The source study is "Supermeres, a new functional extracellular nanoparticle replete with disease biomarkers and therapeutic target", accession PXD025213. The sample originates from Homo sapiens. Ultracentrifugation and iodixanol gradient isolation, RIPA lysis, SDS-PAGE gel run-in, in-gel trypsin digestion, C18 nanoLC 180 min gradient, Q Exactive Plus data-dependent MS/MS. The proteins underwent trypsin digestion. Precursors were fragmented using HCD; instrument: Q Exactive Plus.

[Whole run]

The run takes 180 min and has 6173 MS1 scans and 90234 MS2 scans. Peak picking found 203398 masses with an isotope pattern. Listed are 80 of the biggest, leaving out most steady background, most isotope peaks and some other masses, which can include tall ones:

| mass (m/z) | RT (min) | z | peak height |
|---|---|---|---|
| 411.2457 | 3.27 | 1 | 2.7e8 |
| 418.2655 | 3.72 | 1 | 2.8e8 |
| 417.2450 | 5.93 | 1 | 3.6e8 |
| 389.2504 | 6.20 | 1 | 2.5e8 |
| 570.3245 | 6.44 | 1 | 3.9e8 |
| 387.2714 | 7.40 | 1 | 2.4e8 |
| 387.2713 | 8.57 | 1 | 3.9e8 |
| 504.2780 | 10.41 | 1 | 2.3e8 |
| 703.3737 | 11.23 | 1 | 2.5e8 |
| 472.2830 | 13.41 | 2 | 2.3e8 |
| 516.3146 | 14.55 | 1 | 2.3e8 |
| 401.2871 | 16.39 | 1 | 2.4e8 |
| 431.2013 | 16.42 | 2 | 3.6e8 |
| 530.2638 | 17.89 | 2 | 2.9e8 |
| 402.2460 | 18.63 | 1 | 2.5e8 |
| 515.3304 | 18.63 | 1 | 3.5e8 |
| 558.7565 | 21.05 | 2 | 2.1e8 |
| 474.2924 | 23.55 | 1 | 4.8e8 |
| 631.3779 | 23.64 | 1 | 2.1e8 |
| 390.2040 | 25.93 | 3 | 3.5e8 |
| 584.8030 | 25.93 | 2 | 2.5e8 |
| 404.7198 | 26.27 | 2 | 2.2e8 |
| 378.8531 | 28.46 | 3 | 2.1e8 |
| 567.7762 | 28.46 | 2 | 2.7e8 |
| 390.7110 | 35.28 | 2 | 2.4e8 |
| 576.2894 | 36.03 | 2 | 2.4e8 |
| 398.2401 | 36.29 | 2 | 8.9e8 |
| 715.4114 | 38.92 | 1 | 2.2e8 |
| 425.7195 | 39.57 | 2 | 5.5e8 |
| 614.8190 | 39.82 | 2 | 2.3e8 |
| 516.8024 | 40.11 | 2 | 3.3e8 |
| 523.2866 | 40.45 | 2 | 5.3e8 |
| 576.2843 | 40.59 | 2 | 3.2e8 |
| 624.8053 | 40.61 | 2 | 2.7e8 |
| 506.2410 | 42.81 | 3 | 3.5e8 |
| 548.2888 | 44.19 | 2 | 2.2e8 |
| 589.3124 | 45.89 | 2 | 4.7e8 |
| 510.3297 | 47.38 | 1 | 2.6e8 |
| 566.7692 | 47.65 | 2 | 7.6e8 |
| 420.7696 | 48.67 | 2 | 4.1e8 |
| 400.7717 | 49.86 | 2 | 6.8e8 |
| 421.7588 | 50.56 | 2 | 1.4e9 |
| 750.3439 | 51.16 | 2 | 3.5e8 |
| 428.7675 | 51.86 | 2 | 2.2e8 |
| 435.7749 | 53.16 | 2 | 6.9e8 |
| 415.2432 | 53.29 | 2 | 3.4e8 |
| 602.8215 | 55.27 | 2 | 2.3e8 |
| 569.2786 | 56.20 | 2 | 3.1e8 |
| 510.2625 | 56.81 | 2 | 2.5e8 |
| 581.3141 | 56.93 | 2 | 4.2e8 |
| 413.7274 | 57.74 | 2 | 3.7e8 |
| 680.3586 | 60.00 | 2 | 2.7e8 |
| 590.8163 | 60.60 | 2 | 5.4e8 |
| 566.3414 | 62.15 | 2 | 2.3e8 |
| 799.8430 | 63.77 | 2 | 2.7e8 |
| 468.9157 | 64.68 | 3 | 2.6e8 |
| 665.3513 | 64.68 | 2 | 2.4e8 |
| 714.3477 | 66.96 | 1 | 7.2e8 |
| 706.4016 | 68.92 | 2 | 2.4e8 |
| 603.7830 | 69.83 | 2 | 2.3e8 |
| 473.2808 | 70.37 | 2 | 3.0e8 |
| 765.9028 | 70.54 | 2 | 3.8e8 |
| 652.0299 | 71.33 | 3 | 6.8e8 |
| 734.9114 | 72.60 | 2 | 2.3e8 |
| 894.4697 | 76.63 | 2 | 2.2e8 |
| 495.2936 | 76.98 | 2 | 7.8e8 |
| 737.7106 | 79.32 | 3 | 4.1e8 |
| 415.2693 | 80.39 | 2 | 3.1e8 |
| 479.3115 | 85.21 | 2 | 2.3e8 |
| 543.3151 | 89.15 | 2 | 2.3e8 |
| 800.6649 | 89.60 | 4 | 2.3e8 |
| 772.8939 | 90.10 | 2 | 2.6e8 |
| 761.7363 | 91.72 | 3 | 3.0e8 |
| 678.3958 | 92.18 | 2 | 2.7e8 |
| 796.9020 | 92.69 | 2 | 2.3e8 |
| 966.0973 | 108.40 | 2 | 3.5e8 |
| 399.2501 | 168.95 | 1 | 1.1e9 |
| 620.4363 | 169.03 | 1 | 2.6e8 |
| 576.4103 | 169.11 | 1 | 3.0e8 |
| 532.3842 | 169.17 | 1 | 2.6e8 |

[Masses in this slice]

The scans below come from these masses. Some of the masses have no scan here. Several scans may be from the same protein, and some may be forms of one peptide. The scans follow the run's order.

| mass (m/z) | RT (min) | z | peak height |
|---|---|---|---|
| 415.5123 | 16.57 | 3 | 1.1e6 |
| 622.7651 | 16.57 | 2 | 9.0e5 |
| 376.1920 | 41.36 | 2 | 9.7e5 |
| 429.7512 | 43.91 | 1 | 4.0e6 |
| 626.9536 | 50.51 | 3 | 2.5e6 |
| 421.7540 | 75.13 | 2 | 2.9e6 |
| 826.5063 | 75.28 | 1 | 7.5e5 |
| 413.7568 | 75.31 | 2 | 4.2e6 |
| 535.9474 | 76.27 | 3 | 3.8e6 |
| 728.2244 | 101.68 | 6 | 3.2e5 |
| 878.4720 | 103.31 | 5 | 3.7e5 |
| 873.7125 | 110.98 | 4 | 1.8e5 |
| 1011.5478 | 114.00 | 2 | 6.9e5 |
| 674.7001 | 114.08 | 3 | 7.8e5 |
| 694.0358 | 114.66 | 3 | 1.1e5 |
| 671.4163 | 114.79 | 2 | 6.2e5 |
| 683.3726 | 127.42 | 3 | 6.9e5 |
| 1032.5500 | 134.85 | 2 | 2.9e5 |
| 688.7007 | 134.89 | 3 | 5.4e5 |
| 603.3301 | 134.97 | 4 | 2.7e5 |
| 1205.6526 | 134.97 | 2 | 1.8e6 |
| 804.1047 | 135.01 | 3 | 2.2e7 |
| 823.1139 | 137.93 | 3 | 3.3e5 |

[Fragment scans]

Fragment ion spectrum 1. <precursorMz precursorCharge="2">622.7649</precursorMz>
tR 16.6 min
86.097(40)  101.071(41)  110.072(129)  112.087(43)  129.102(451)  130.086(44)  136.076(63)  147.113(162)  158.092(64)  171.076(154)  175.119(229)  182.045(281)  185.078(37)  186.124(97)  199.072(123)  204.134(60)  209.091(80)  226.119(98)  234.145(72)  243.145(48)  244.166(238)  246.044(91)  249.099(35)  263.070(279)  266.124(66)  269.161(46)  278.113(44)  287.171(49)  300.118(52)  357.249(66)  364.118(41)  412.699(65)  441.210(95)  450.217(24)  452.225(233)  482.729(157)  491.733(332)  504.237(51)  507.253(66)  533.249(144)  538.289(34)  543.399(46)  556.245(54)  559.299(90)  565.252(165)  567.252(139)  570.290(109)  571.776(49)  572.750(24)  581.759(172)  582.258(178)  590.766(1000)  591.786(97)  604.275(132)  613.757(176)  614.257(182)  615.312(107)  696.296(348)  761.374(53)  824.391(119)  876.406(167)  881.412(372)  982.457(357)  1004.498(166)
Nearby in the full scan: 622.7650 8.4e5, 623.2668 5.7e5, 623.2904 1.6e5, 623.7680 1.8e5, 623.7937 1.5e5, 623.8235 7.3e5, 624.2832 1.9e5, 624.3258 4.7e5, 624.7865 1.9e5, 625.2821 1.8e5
What it could be:
1) DM(ox)TGKEDNYR [0.99]
From: Coatomer subunit gamma-1 (COPG1, Q9Y678)
Peak annotations: 112.087 is immonium R-NH3, 136.076 is immonium Y, 158.092 is y1-NH3, 175.119 is y1, 199.072 is b2-CH4SO, 263.070 is b2, 269.161 is internal-TGK-H2O, 287.171 is internal-TGK, 300.118 is b3-CH4SO, 364.118 is b3, 412.699 is y6 2+, 441.210 is y7 2+, 452.225 is y3, 482.729 is y8-H2O 2+, 491.733 is y8 2+, 533.249 is y9-CH4SO 2+, 556.245 is y9-H2O 2+, 565.252 is y9 2+, 567.252 is y4, 590.766 is p-CH4SO 2+, 613.757 is p-H2O 2+, 614.257 is p-NH3 2+, 696.296 is y5, 824.391 is y6, 881.412 is y7, 982.457 is y8

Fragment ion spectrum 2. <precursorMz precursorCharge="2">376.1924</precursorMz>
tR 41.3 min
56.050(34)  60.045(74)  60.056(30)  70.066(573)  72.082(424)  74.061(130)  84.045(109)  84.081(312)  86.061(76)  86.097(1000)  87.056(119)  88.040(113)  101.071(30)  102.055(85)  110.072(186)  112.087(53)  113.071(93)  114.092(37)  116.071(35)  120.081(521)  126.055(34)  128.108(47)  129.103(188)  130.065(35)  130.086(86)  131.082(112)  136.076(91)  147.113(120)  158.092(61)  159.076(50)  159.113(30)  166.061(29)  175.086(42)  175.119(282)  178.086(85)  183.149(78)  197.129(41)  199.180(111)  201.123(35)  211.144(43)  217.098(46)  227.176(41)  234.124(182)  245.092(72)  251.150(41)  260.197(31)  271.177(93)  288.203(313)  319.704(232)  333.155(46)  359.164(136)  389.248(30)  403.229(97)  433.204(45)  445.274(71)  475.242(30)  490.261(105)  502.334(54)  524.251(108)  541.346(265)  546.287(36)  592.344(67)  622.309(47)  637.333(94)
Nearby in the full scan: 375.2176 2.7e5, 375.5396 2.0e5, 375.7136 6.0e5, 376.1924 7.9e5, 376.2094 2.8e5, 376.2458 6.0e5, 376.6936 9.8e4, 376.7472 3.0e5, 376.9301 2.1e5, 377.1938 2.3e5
What it could be: unknown

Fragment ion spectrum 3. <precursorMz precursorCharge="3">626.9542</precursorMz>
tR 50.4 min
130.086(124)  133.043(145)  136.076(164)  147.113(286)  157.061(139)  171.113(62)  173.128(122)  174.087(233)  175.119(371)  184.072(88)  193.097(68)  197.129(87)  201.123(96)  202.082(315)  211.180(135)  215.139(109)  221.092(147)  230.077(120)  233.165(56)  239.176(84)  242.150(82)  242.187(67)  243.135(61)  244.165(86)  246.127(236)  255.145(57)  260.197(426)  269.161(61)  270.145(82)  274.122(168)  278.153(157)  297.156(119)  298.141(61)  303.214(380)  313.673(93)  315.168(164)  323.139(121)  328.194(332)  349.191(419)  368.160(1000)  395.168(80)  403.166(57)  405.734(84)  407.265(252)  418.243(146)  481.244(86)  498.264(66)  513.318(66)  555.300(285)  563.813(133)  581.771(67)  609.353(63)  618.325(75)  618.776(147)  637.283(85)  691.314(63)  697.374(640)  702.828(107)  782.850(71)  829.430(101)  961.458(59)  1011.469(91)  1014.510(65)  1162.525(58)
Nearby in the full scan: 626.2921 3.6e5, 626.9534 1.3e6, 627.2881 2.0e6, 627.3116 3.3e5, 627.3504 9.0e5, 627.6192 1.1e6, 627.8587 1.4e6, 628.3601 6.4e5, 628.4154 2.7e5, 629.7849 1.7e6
What it could be:
1) NSLC(cam)IENSC(triox)IAAHDKR [0.90]
From: Transforming growth factor-beta-induced protein ig-h3 (TGFBI, Q15582)
Peak annotations: 133.043 is immonium C(cam), 174.087 is a2, 175.119 is y1, 184.072 is b2-H2O, 202.082 is b2, 278.153 is y4 2+, 297.156 is b3-H2O, 298.141 is b3-NH3, 303.214 is y2, 313.673 is y5 2+, 315.168 is b3, 349.191 is y6 2+, 395.168 is internal-AAHD, 403.166 is internal-C(cam)IE, 405.734 is y7 2+, 418.243 is y3, 555.300 is y4, 581.771 is y10 2+, 637.283 is y11-H2O 2+, 697.374 is y6, 702.828 is y12 2+, 782.850 is y13 2+, 961.458 is y8, 1162.525 is y10

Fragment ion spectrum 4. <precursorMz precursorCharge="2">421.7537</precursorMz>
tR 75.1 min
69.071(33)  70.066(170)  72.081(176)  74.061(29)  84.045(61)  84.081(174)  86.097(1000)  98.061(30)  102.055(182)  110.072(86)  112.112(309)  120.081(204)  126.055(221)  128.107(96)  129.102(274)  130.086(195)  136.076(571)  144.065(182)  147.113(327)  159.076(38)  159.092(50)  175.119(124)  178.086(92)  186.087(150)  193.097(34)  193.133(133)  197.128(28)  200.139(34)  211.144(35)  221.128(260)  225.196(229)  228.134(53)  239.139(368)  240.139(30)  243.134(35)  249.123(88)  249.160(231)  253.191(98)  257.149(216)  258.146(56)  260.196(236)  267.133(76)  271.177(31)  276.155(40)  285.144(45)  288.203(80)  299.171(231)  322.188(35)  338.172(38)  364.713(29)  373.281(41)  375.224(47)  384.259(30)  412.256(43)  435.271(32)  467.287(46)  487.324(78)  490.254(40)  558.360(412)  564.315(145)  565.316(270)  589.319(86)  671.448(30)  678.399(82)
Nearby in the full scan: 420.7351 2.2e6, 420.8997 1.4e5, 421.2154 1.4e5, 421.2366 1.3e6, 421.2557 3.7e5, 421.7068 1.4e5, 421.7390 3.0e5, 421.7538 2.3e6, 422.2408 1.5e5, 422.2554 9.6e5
What it could be:
1) (ac)-ELANILK [0.80]
From: Transforming growth factor-beta-induced protein ig-h3 (TGFBI, Q15582) (or a close relative), if the peptide is right
Peak annotations: 84.045 is immonium E-H2O, 84.081 is immonium K-NH3, 86.097 is immonium L/I, 102.055 is immonium E, 129.102 is y1-H2O, 130.086 is y1-NH3, 144.065 is a1, 147.113 is y1, 257.149 is a2, 260.196 is y2, 267.133 is b2-H2O, 285.144 is b2, 299.171 is internal-LAN, 338.172 is b3-H2O, 373.281 is y3, 412.256 is internal-LANI, 487.324 is y4, 558.360 is y5, 671.448 is y6

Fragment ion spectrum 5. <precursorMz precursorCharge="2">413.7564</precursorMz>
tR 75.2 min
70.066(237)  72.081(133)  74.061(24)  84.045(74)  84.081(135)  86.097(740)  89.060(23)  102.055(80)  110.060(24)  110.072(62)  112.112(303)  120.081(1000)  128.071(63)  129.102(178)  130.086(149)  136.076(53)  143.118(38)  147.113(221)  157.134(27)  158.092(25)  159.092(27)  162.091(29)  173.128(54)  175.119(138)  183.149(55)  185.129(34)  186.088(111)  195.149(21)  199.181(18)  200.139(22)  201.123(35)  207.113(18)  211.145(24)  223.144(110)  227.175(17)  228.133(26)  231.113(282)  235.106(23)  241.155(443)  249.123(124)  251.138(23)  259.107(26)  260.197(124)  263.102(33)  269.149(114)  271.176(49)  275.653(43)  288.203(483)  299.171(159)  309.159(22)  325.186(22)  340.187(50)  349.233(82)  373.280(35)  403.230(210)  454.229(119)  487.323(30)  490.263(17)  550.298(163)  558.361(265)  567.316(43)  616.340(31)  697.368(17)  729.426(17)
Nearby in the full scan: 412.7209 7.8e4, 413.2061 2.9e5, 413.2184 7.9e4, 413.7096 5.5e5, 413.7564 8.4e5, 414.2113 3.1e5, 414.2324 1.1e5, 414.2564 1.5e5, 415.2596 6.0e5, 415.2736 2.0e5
What it could be:
1) (+26)-ELANILK [0.85]
From: Transforming growth factor-beta-induced protein ig-h3 (TGFBI, Q15582) (or a close relative)
Peak annotations: 84.045 is immonium E-H2O, 84.081 is immonium K-NH3, 86.097 is immonium L/I, 102.055 is immonium E, 128.071 is a1, 129.102 is y1-H2O, 130.086 is y1-NH3, 147.113 is y1, 241.155 is a2, 251.138 is b2-H2O, 260.197 is y2, 269.149 is b2, 299.171 is internal-LAN, 340.187 is b3, 373.280 is y3, 454.229 is b4, 487.323 is y4, 558.361 is y5, 567.316 is b5

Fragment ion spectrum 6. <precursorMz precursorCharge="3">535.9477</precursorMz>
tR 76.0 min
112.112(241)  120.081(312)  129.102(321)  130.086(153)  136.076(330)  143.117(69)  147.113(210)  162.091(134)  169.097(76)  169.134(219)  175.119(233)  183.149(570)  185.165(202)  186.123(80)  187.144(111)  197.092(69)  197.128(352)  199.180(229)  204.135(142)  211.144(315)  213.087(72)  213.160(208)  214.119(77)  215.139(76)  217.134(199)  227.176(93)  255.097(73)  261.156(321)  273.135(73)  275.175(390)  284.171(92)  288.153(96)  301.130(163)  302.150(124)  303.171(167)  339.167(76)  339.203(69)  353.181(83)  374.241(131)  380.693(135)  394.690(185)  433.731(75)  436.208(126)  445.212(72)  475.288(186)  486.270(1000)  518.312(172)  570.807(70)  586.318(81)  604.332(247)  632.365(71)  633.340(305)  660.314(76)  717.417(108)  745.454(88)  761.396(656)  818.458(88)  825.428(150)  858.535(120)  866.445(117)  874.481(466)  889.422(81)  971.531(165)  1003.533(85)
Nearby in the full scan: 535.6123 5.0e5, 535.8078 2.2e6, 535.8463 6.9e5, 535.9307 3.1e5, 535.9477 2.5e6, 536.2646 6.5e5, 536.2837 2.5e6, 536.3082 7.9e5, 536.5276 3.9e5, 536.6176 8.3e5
What it could be:
1) (+26)-YLYHGQTLETLGGK [0.85]
From: Transforming growth factor-beta-induced protein ig-h3 (TGFBI, Q15582)
Peak annotations: 129.102 is y1-H2O, 130.086 is y1-NH3, 136.076 is immonium Y, 147.113 is y1, 162.091 is a1, 186.123 is y2-H2O, 204.135 is y2, 261.156 is y3, 275.175 is a2, 302.150 is b4 2+, 303.171 is b2, 374.241 is y4, 394.690 is b6 2+, 436.208 is b7-H2O 2+, 445.212 is b7 2+, 475.288 is y5, 570.807 is y11 2+, 586.318 is y6-H2O, 604.332 is y6, 660.314 is b5, 717.417 is y7, 818.458 is y8, 889.422 is b7, 1003.533 is y10

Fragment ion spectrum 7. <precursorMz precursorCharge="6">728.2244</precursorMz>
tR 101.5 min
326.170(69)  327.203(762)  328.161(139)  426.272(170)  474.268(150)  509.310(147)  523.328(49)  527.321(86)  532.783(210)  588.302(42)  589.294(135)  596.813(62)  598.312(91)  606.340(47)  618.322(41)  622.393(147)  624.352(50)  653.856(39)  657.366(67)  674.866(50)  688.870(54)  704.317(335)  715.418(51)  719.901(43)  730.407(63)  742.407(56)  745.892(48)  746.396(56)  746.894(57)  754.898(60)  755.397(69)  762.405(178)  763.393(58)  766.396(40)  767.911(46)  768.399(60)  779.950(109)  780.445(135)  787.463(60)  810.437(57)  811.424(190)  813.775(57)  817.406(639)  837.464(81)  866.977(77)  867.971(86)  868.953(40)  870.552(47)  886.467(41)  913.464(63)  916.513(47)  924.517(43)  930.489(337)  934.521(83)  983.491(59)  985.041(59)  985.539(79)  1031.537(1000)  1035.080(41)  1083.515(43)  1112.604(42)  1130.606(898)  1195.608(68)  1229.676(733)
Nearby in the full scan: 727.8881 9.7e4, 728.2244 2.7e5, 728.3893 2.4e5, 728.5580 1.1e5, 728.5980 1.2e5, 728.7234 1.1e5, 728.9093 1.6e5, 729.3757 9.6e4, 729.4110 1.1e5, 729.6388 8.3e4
What it could be:
1) NNVVSVNKEPVAEPDIM(ox)ATNGVVHVITNVLQPPANRPQER via the M+2 peak [0.50]
2) NNVVSVNKEPVAEPDIM(ox)ATN(deam)GVVHVITNVLQPPANRPQER via the M+1 peak [0.30]
3) NNVVSVN(deam)KEPVAEPDIM(ox)ATNGVVHVITNVLQPPANRPQER via the M+1 peak [0.05]
From: Transforming growth factor-beta-induced protein ig-h3 (TGFBI, Q15582)
Peak annotations for the first candidate: 328.161 is b3, 532.783 is y9 2+, 588.302 is y10-NH3 2+, 596.813 is y10 2+, 810.437 is y14 2+, 813.775 is y22 3+, 837.464 is y23 3+, 866.977 is y15 2+, 886.467 is y24 3+, 916.513 is y16 2+, 985.041 is y17 2+, 985.539 is y17 2+ M+1, 1112.604 is y20 2+

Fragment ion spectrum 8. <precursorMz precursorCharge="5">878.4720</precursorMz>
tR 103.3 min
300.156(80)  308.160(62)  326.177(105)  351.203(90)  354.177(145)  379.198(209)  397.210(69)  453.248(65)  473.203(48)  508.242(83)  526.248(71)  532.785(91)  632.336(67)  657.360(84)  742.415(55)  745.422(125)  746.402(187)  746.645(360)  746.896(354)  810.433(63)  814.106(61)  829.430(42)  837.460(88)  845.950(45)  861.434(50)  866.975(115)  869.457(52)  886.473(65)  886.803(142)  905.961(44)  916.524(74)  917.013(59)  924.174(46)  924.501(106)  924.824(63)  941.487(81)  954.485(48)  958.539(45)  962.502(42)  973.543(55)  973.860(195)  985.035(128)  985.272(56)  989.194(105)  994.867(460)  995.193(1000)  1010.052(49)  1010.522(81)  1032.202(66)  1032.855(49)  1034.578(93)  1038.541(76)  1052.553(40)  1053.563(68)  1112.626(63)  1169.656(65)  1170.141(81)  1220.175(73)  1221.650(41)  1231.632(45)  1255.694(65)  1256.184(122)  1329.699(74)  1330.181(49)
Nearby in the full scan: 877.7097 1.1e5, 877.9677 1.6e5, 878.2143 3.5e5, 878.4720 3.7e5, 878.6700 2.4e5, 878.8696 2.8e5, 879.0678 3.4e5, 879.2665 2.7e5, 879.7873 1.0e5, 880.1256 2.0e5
What it could be:
1) (+26)-NNVVSVNKEPVAEPDIM(ox)ATNGVVHVITNVLQPPANRPQER [0.35]
From: Transforming growth factor-beta-induced protein ig-h3 (TGFBI, Q15582), if the peptide is right
Peak annotations: 300.156 is internal-VAE, 326.177 is a3, 354.177 is b3, 397.210 is internal-EPVA, 453.248 is b4, 532.785 is y9 2+, 810.433 is y14 2+, 837.460 is y23 3+, 866.975 is y15 2+, 886.473 is y24 3+, 886.803 is y24 3+ M+1, 916.524 is y16 2+, 924.174 is y25 3+, 924.501 is y25 3+ M+1, 962.502 is y26 3+, 985.035 is y17 2+, 994.867 is y27 3+, 995.193 is y27 3+ M+1, 1010.522 is b9, 1034.578 is y18 2+, 1112.626 is y20 2+, 1169.656 is y21 2+, 1220.175 is y22 2+, 1255.694 is y23 2+

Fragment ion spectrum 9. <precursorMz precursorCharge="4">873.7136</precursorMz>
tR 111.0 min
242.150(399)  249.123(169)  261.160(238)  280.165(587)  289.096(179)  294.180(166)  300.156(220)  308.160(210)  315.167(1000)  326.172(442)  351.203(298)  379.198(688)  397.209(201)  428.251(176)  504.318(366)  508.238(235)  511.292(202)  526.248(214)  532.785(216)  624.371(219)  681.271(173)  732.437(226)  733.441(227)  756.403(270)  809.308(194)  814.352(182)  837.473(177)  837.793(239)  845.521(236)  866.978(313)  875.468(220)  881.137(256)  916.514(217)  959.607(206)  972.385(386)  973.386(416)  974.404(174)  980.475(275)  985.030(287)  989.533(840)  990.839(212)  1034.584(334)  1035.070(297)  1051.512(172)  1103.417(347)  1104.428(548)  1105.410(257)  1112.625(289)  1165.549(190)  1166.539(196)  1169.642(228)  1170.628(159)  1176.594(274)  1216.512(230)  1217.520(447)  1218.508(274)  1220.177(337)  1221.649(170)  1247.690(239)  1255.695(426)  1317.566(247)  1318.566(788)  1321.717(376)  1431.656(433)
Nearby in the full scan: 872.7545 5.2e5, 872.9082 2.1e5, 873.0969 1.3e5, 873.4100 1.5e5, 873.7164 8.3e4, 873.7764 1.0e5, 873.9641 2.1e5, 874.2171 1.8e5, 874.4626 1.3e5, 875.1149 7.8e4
What it could be:
1) EPVAEPDIMATNGVVHVITNVLQPPANRPQER [0.90]
From: Transforming growth factor-beta-induced protein ig-h3 (TGFBI, Q15582)
Peak annotations: 300.156 is internal-VAE, 308.160 is b3-H2O, 315.167 is internal-TNV, 326.172 is b3, 379.198 is b4-H2O, 397.209 is b4, 428.251 is internal-VITN, 508.238 is b5-H2O, 526.248 is b5, 532.785 is y9 2+, 837.473 is y23 3+, 866.978 is y15 2+, 881.137 is y24 3+, 916.514 is y16 2+, 985.030 is y17 2+, 989.533 is y27 3+, 1034.584 is y18 2+, 1112.625 is y20 2+, 1169.642 is y21 2+, 1220.177 is y22 2+, 1255.695 is y23 2+

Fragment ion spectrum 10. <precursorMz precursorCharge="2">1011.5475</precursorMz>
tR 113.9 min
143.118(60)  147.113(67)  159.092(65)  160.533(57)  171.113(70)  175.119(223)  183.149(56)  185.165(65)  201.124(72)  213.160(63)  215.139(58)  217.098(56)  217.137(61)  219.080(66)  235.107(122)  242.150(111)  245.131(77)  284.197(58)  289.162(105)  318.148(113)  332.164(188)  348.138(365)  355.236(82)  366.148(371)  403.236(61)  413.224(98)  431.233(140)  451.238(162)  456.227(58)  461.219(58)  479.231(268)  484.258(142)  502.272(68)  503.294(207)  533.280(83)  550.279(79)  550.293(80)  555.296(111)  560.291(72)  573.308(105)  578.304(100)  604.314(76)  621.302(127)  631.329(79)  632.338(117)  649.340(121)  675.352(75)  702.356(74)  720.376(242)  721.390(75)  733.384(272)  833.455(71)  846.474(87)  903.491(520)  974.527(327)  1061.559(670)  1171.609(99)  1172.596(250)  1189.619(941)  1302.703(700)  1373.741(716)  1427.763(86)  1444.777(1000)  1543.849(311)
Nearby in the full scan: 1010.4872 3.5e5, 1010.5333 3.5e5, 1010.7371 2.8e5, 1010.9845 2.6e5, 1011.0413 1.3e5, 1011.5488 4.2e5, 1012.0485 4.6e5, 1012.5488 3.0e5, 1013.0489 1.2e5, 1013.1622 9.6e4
What it could be:
1) FSMLVAAIQSAGLTETLNR [0.99]
From: Transforming growth factor-beta-induced protein ig-h3 (TGFBI, Q15582)
Peak annotations: 143.118 is internal-VA-CO, 171.113 is internal-VA, 175.119 is y1, 185.165 is internal-LV-CO, 213.160 is internal-LV, 215.139 is internal-LT, 217.098 is b2-H2O, 217.137 is internal-ML-CO, 219.080 is internal-SM, 235.107 is b2, 242.150 is internal-IQ, 245.131 is internal-ML, 284.197 is internal-LVA, 289.162 is y2, 332.164 is internal-SML, 348.138 is b3-H2O, 355.236 is internal-LVAA, 366.148 is b3, 431.233 is internal-SMLV, 451.238 is a4, 461.219 is b4-H2O, 479.231 is b4, 503.294 is y4, 560.291 is b5-H2O, 578.304 is b5, 631.329 is b6-H2O, 632.338 is y5, 649.340 is b6, 720.376 is b7, 733.384 is y6, 833.455 is b8, 846.474 is y7, 903.491 is y8, 974.527 is y9, 1061.559 is y10, 1171.609 is y11-H2O, 1172.596 is y11-NH3, 1189.619 is y11, 1302.703 is y12, 1373.741 is y13, 1427.763 is y14-NH3, 1444.777 is y14, 1543.849 is y15

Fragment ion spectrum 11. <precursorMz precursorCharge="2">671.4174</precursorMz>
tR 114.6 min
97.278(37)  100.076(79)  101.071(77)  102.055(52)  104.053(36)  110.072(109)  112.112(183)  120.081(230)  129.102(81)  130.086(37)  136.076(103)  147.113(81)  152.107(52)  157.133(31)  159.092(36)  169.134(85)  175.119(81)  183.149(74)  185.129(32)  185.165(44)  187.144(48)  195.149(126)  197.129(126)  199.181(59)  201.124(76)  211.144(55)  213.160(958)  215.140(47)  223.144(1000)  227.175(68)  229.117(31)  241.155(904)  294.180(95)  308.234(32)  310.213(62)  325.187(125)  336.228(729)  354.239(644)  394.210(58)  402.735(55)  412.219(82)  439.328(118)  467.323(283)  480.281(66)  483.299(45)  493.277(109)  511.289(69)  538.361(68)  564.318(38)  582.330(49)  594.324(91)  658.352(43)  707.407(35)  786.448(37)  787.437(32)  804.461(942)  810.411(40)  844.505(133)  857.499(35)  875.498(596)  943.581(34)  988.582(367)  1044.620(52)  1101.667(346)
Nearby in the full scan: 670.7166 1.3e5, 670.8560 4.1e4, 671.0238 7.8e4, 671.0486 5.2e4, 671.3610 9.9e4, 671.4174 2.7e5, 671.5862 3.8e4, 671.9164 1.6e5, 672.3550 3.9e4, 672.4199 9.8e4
What it could be:
1) (+26)-LTLLAPLNSVFK [0.85]
From: Transforming growth factor-beta-induced protein ig-h3 (TGFBI, Q15582)
Peak annotations: 112.112 is a1, 120.081 is immonium F, 129.102 is y1-H2O, 130.086 is y1-NH3, 147.113 is y1, 157.133 is internal-LA-CO, 183.149 is internal-PL-CO, 185.129 is internal-LA, 187.144 is internal-TL-CO, 197.129 is internal-TL-H2O, 199.181 is internal-LL-CO, 211.144 is internal-PL, 213.160 is a2, 215.140 is internal-TL, 223.144 is b2-H2O, 227.175 is internal-LL, 241.155 is b2, 294.180 is y2, 325.187 is internal-PLN, 336.228 is b3-H2O, 354.239 is b3, 402.735 is y7 2+, 412.219 is internal-PLNS, 439.328 is a4, 467.323 is b4, 480.281 is y4, 511.289 is internal-PLNSV, 538.361 is b5, 594.324 is y5, 658.352 is internal-PLNSVF, 707.407 is y6, 786.448 is y7-H2O, 787.437 is y7-NH3, 804.461 is y7, 875.498 is y8, 988.582 is y9, 1101.667 is y10

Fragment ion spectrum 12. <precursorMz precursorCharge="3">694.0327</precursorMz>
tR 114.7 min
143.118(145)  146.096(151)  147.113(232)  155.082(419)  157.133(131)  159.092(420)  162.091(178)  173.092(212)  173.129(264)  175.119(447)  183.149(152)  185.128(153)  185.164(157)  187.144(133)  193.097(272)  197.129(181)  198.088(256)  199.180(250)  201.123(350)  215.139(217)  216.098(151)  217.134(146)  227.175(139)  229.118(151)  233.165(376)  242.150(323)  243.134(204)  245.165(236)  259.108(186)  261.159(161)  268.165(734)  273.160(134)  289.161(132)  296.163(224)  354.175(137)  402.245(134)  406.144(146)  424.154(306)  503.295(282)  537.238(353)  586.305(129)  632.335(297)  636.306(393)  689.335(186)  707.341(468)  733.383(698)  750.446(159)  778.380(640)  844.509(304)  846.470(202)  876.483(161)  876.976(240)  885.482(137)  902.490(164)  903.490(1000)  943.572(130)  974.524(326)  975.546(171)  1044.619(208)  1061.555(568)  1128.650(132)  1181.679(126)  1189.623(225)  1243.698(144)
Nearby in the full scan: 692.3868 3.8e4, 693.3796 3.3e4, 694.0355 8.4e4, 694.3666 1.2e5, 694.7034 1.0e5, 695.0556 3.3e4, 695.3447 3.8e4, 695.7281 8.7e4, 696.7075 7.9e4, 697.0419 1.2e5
Against scan 10, this peptide measures about 58.00 Da heavier. The peaks in common include that scan's y4, y5, y6, y7, y8, y9, y10 and y11. Shifted by that mass: scan 10's b3 to 424.154, b4 to 537.238, b5 to 636.306, b6 to 707.341, b7 to 778.380.
What it could be:
1) (ac)-FSM(ox)LVAAIQSAGLTETLNR [0.90]
From: Transforming growth factor-beta-induced protein ig-h3 (TGFBI, Q15582)
Peak annotations: 157.133 is internal-AI-CO, 162.091 is a1, 175.119 is y1, 185.128 is internal-AI, 187.144 is internal-LT-CO, 197.129 is internal-LT-H2O, 198.088 is internal-QS-H2O, 215.139 is internal-LT, 216.098 is internal-QS, 242.150 is internal-IQ, 259.108 is b2-H2O, 289.161 is y2, 402.245 is y3, 406.144 is b3-H2O, 424.154 is b3, 503.295 is y4, 537.238 is b4, 586.305 is y11-H2O 2+, 632.335 is y5, 636.306 is b5, 689.335 is b6-H2O, 707.341 is b6, 733.383 is y6, 778.380 is b7, 846.470 is y7, 885.482 is y8-H2O, 902.490 is y17 2+, 903.490 is y8, 974.524 is y9, 1061.555 is y10, 1189.623 is y11

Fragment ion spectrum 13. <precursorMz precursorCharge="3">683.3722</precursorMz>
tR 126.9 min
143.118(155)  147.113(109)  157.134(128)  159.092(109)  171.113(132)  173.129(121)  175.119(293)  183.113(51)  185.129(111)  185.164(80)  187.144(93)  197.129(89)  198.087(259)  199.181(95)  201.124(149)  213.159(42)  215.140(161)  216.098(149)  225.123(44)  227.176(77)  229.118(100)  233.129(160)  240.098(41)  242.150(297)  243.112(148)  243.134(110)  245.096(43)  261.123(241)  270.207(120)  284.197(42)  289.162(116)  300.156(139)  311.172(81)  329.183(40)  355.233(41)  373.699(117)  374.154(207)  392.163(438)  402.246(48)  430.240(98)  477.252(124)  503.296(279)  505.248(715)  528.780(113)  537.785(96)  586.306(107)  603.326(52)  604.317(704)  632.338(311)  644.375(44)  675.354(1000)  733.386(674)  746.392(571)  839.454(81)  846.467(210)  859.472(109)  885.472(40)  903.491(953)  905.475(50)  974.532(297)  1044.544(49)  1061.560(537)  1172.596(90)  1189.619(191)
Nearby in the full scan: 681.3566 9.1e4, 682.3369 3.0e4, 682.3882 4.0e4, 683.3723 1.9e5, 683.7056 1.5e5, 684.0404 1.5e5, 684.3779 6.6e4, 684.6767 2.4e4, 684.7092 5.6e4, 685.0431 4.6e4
Relative to scan 10, this peptide measures about 26.01 Da heavier. Shared peaks include that scan's y4, y5, y6, y7, y8, y9, y10 and y11. Moved by the same mass: scan 10's b2 to 261.123, b3 to 392.163, b4 to 505.248, b5 to 604.317, b6 to 675.354.
What it could be:
1) (+26)-FSMLVAAIQSAGLTETLNR [0.90]
From: Transforming growth factor-beta-induced protein ig-h3 (TGFBI, Q15582)
Peak annotations: 143.118 is internal-VA-CO, 157.134 is internal-AI-CO, 171.113 is internal-VA, 175.119 is y1, 185.129 is internal-AI, 185.164 is internal-LV-CO, 187.144 is internal-LT-CO, 197.129 is internal-LT-H2O, 198.087 is internal-QS-H2O, 213.159 is internal-LV, 215.140 is internal-LT, 216.098 is internal-QS, 233.129 is a2, 242.150 is internal-IQ, 243.112 is b2-H2O, 261.123 is b2, 284.197 is internal-LVA, 289.162 is y2, 311.172 is internal-IQS-H2O, 329.183 is internal-IQS, 355.233 is internal-LVAA, 374.154 is b3-H2O, 392.163 is b3, 402.246 is y3, 477.252 is a4, 503.296 is y4, 505.248 is b4, 586.306 is b5-H2O, 604.317 is b5, 632.338 is y5, 675.354 is b6, 733.386 is y6, 746.392 is b7, 846.467 is y7, 859.472 is b8, 885.472 is y8-H2O, 903.491 is y8, 974.532 is y9, 1061.560 is y10, 1172.596 is y11-NH3, 1189.619 is y11

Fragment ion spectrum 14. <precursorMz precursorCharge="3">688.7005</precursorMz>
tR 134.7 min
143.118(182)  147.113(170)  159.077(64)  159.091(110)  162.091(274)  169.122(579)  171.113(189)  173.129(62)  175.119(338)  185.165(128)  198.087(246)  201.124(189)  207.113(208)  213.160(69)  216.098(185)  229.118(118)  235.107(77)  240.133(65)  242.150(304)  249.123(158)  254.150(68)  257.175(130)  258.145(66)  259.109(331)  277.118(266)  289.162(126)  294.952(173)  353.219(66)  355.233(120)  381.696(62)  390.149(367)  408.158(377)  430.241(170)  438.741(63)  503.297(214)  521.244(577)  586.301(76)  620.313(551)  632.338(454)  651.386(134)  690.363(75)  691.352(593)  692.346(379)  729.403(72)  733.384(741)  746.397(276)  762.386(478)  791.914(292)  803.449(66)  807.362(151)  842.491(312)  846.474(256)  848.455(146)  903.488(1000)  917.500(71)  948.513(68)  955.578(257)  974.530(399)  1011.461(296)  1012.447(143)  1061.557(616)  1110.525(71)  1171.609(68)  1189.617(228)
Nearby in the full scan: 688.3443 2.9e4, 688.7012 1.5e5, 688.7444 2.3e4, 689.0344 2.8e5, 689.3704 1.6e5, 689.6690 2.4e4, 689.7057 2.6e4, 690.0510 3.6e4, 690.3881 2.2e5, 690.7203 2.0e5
Relative to scan 12, this peptide measures about 16.00 Da lighter. Recurring here: scan 12's y4, y5, y6, y7, y8, y9, y10 and y11. Moved by the same mass: scan 12's b3 to 408.158, b4 to 521.244, b5 to 620.313, b6 to 691.352, b7 to 762.386.
What it could be:
1) (ac)-FSMLVAAIQSAGLTETLNR [0.90]
From: Transforming growth factor-beta-induced protein ig-h3 (TGFBI, Q15582)
Peak annotations: 143.118 is internal-VA-CO, 159.077 is internal-SA, 162.091 is a1, 171.113 is internal-VA, 175.119 is y1, 185.165 is internal-LV-CO, 198.087 is internal-QS-H2O, 213.160 is internal-LV, 216.098 is internal-QS, 242.150 is internal-IQ, 249.123 is a2, 259.109 is b2-H2O, 277.118 is b2, 289.162 is y2, 355.233 is internal-LVAA, 390.149 is b3-H2O, 408.158 is b3, 503.297 is y4, 521.244 is b4, 586.301 is y11-H2O 2+, 620.313 is b5, 632.338 is y5, 691.352 is b6, 733.384 is y6, 762.386 is b7, 846.474 is y7, 903.488 is y8, 974.530 is y9, 1061.557 is y10, 1171.609 is y11-H2O, 1189.617 is y11

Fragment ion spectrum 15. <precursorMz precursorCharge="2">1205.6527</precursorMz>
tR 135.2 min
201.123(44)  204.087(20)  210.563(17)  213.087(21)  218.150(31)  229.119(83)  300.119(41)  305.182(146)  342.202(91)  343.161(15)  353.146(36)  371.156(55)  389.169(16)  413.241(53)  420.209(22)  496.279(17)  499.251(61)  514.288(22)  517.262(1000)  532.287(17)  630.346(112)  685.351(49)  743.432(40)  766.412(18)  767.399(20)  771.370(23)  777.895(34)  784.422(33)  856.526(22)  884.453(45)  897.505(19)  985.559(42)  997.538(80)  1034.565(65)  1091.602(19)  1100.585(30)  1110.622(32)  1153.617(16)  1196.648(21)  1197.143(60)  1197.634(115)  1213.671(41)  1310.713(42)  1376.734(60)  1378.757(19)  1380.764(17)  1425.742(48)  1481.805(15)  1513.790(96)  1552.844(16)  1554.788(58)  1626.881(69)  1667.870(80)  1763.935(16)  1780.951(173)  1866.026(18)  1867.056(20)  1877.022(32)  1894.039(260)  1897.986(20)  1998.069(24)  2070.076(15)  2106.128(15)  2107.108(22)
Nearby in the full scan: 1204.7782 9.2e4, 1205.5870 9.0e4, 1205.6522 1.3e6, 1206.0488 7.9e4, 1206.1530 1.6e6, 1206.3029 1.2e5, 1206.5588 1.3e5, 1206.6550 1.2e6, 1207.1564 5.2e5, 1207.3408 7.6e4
What it could be:
1) DILATNGVIHYIDELLIPDSAK [0.99]
From: Transforming growth factor-beta-induced protein ig-h3 (TGFBI, Q15582)
Peak annotations: 201.123 is a2, 213.087 is internal-PD, 218.150 is y2, 229.119 is b2, 300.119 is internal-PDS, 305.182 is y3, 342.202 is b3, 371.156 is internal-PDSA, 413.241 is b4, 420.209 is y4, 496.279 is b5-H2O, 499.251 is y5-H2O, 514.288 is b5, 517.262 is y5, 630.346 is y6, 685.351 is b7, 743.432 is y7, 766.412 is b8-H2O, 767.399 is b8-NH3, 777.895 is b14 2+, 784.422 is b8, 897.505 is b9, 985.559 is y9, 1034.565 is b10, 1091.602 is y20 2+, 1100.585 is y10, 1196.648 is p-H2O 2+, 1197.143 is p-NH3 2+, 1197.634 is b11, 1213.671 is y11, 1310.713 is b12, 1376.734 is y12, 1425.742 is b13, 1513.790 is y13, 1554.788 is b14, 1626.881 is y14, 1667.870 is b15, 1763.935 is b16-NH3, 1780.951 is b16, 1877.022 is b17-NH3, 1894.039 is b17, 1998.069 is y18, 2106.128 is b19

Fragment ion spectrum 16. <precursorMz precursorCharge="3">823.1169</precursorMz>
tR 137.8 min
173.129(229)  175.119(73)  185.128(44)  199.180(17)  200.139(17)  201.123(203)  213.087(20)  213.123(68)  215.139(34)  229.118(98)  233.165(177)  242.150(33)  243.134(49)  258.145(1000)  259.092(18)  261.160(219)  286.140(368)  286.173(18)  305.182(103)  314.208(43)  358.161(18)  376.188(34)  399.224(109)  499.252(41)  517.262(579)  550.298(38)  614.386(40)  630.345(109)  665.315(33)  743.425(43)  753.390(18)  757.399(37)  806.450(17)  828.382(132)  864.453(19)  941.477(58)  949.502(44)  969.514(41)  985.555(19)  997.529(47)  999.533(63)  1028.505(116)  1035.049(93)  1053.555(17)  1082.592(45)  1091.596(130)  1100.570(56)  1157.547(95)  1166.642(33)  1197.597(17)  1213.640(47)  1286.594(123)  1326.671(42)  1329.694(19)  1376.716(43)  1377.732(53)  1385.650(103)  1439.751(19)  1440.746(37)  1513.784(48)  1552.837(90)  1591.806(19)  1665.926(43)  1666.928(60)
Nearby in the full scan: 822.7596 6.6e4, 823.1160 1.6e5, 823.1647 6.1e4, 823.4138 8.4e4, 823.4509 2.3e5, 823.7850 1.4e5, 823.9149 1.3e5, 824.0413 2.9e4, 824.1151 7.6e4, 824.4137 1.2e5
Relative to scan 15, this peptide measures about 57.04 Da heavier. Recurring here: that scan's y3, y5, y6, y7, y9 and y13.
What it could be:
1) (cam)-DILATNGVIHYIDELLIPDSAK [0.65]
2) D(cam)ILATNGVIHYIDELLIPDSAK [0.05]
From: Transforming growth factor-beta-induced protein ig-h3 (TGFBI, Q15582), if the peptide is right
Peak annotations for the first candidate: 185.128 is internal-LA, 200.139 is y2-H2O, 201.123 is y2-NH3, 213.087 is internal-PD, 215.139 is internal-EL-CO, 229.118 is internal-ID, 243.134 is internal-EL, 258.145 is a2, 286.140 is b2, 305.182 is y3, 358.161 is internal-IDE, 399.224 is b3, 499.252 is y5-H2O, 517.262 is y5, 630.345 is y6, 743.425 is y7, 757.399 is y13 2+, 985.555 is y9, 999.533 is y18 2+, 1035.049 is y19 2+, 1513.784 is y13

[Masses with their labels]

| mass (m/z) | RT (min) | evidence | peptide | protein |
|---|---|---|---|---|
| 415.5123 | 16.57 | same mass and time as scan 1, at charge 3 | DM(ox)TGKEDNYR | COPG1 |
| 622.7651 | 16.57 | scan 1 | DM(ox)TGKEDNYR | COPG1 |
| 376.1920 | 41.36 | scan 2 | unlabelled | - |
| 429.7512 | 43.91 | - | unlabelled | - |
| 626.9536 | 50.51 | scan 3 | NSLC(cam)IENSC(triox)IAAHDKR | TGFBI |
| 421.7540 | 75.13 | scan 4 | (ac)-ELANILK (uncertain) | TGFBI (or a close relative), if the peptide is right |
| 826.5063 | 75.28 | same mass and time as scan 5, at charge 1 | (+26)-ELANILK | TGFBI (or a close relative) |
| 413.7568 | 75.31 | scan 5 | (+26)-ELANILK | TGFBI (or a close relative) |
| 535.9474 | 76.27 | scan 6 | (+26)-YLYHGQTLETLGGK | TGFBI |
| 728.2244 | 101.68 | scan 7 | NNVVSVNKEPVAEPDIM(ox)ATNGVVHVITNVLQPPANRPQER via the M+2 peak (uncertain) | TGFBI |
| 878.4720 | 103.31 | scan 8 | (+26)-NNVVSVNKEPVAEPDIM(ox)ATNGVVHVITNVLQPPANRPQER (only a guess) | TGFBI, if the peptide is right |
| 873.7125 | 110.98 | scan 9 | EPVAEPDIMATNGVVHVITNVLQPPANRPQER | TGFBI |
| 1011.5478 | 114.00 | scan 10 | FSMLVAAIQSAGLTETLNR | TGFBI |
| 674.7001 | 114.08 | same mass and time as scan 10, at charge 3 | FSMLVAAIQSAGLTETLNR | TGFBI |
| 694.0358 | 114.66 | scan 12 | (ac)-FSM(ox)LVAAIQSAGLTETLNR | TGFBI |
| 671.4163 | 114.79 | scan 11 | (+26)-LTLLAPLNSVFK | TGFBI |
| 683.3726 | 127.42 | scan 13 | (+26)-FSMLVAAIQSAGLTETLNR | TGFBI |
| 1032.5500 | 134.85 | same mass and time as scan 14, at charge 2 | (ac)-FSMLVAAIQSAGLTETLNR | TGFBI |
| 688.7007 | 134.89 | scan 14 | (ac)-FSMLVAAIQSAGLTETLNR | TGFBI |
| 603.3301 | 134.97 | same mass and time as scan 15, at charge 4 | DILATNGVIHYIDELLIPDSAK | TGFBI |
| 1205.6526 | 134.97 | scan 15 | DILATNGVIHYIDELLIPDSAK | TGFBI |
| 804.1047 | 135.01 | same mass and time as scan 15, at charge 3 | DILATNGVIHYIDELLIPDSAK | TGFBI |
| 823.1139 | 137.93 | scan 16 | (cam)-DILATNGVIHYIDELLIPDSAK (uncertain) | TGFBI, if the peptide is right |

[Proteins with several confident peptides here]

- Scans 3, 5, 6, 7, 9, 10, 11, 12, 13, 14 and 15: 8 peptides of Transforming growth factor-beta-induced protein ig-h3 (TGFBI, Q15582). These scans cover residues 356-377, 410-421, 448-461, 470-485, 515-533, 564-570 and 603-642 of its 683 residues. 1 of the peptides could also come from a close relative. Scans 4, 8 and 16 may belong here too.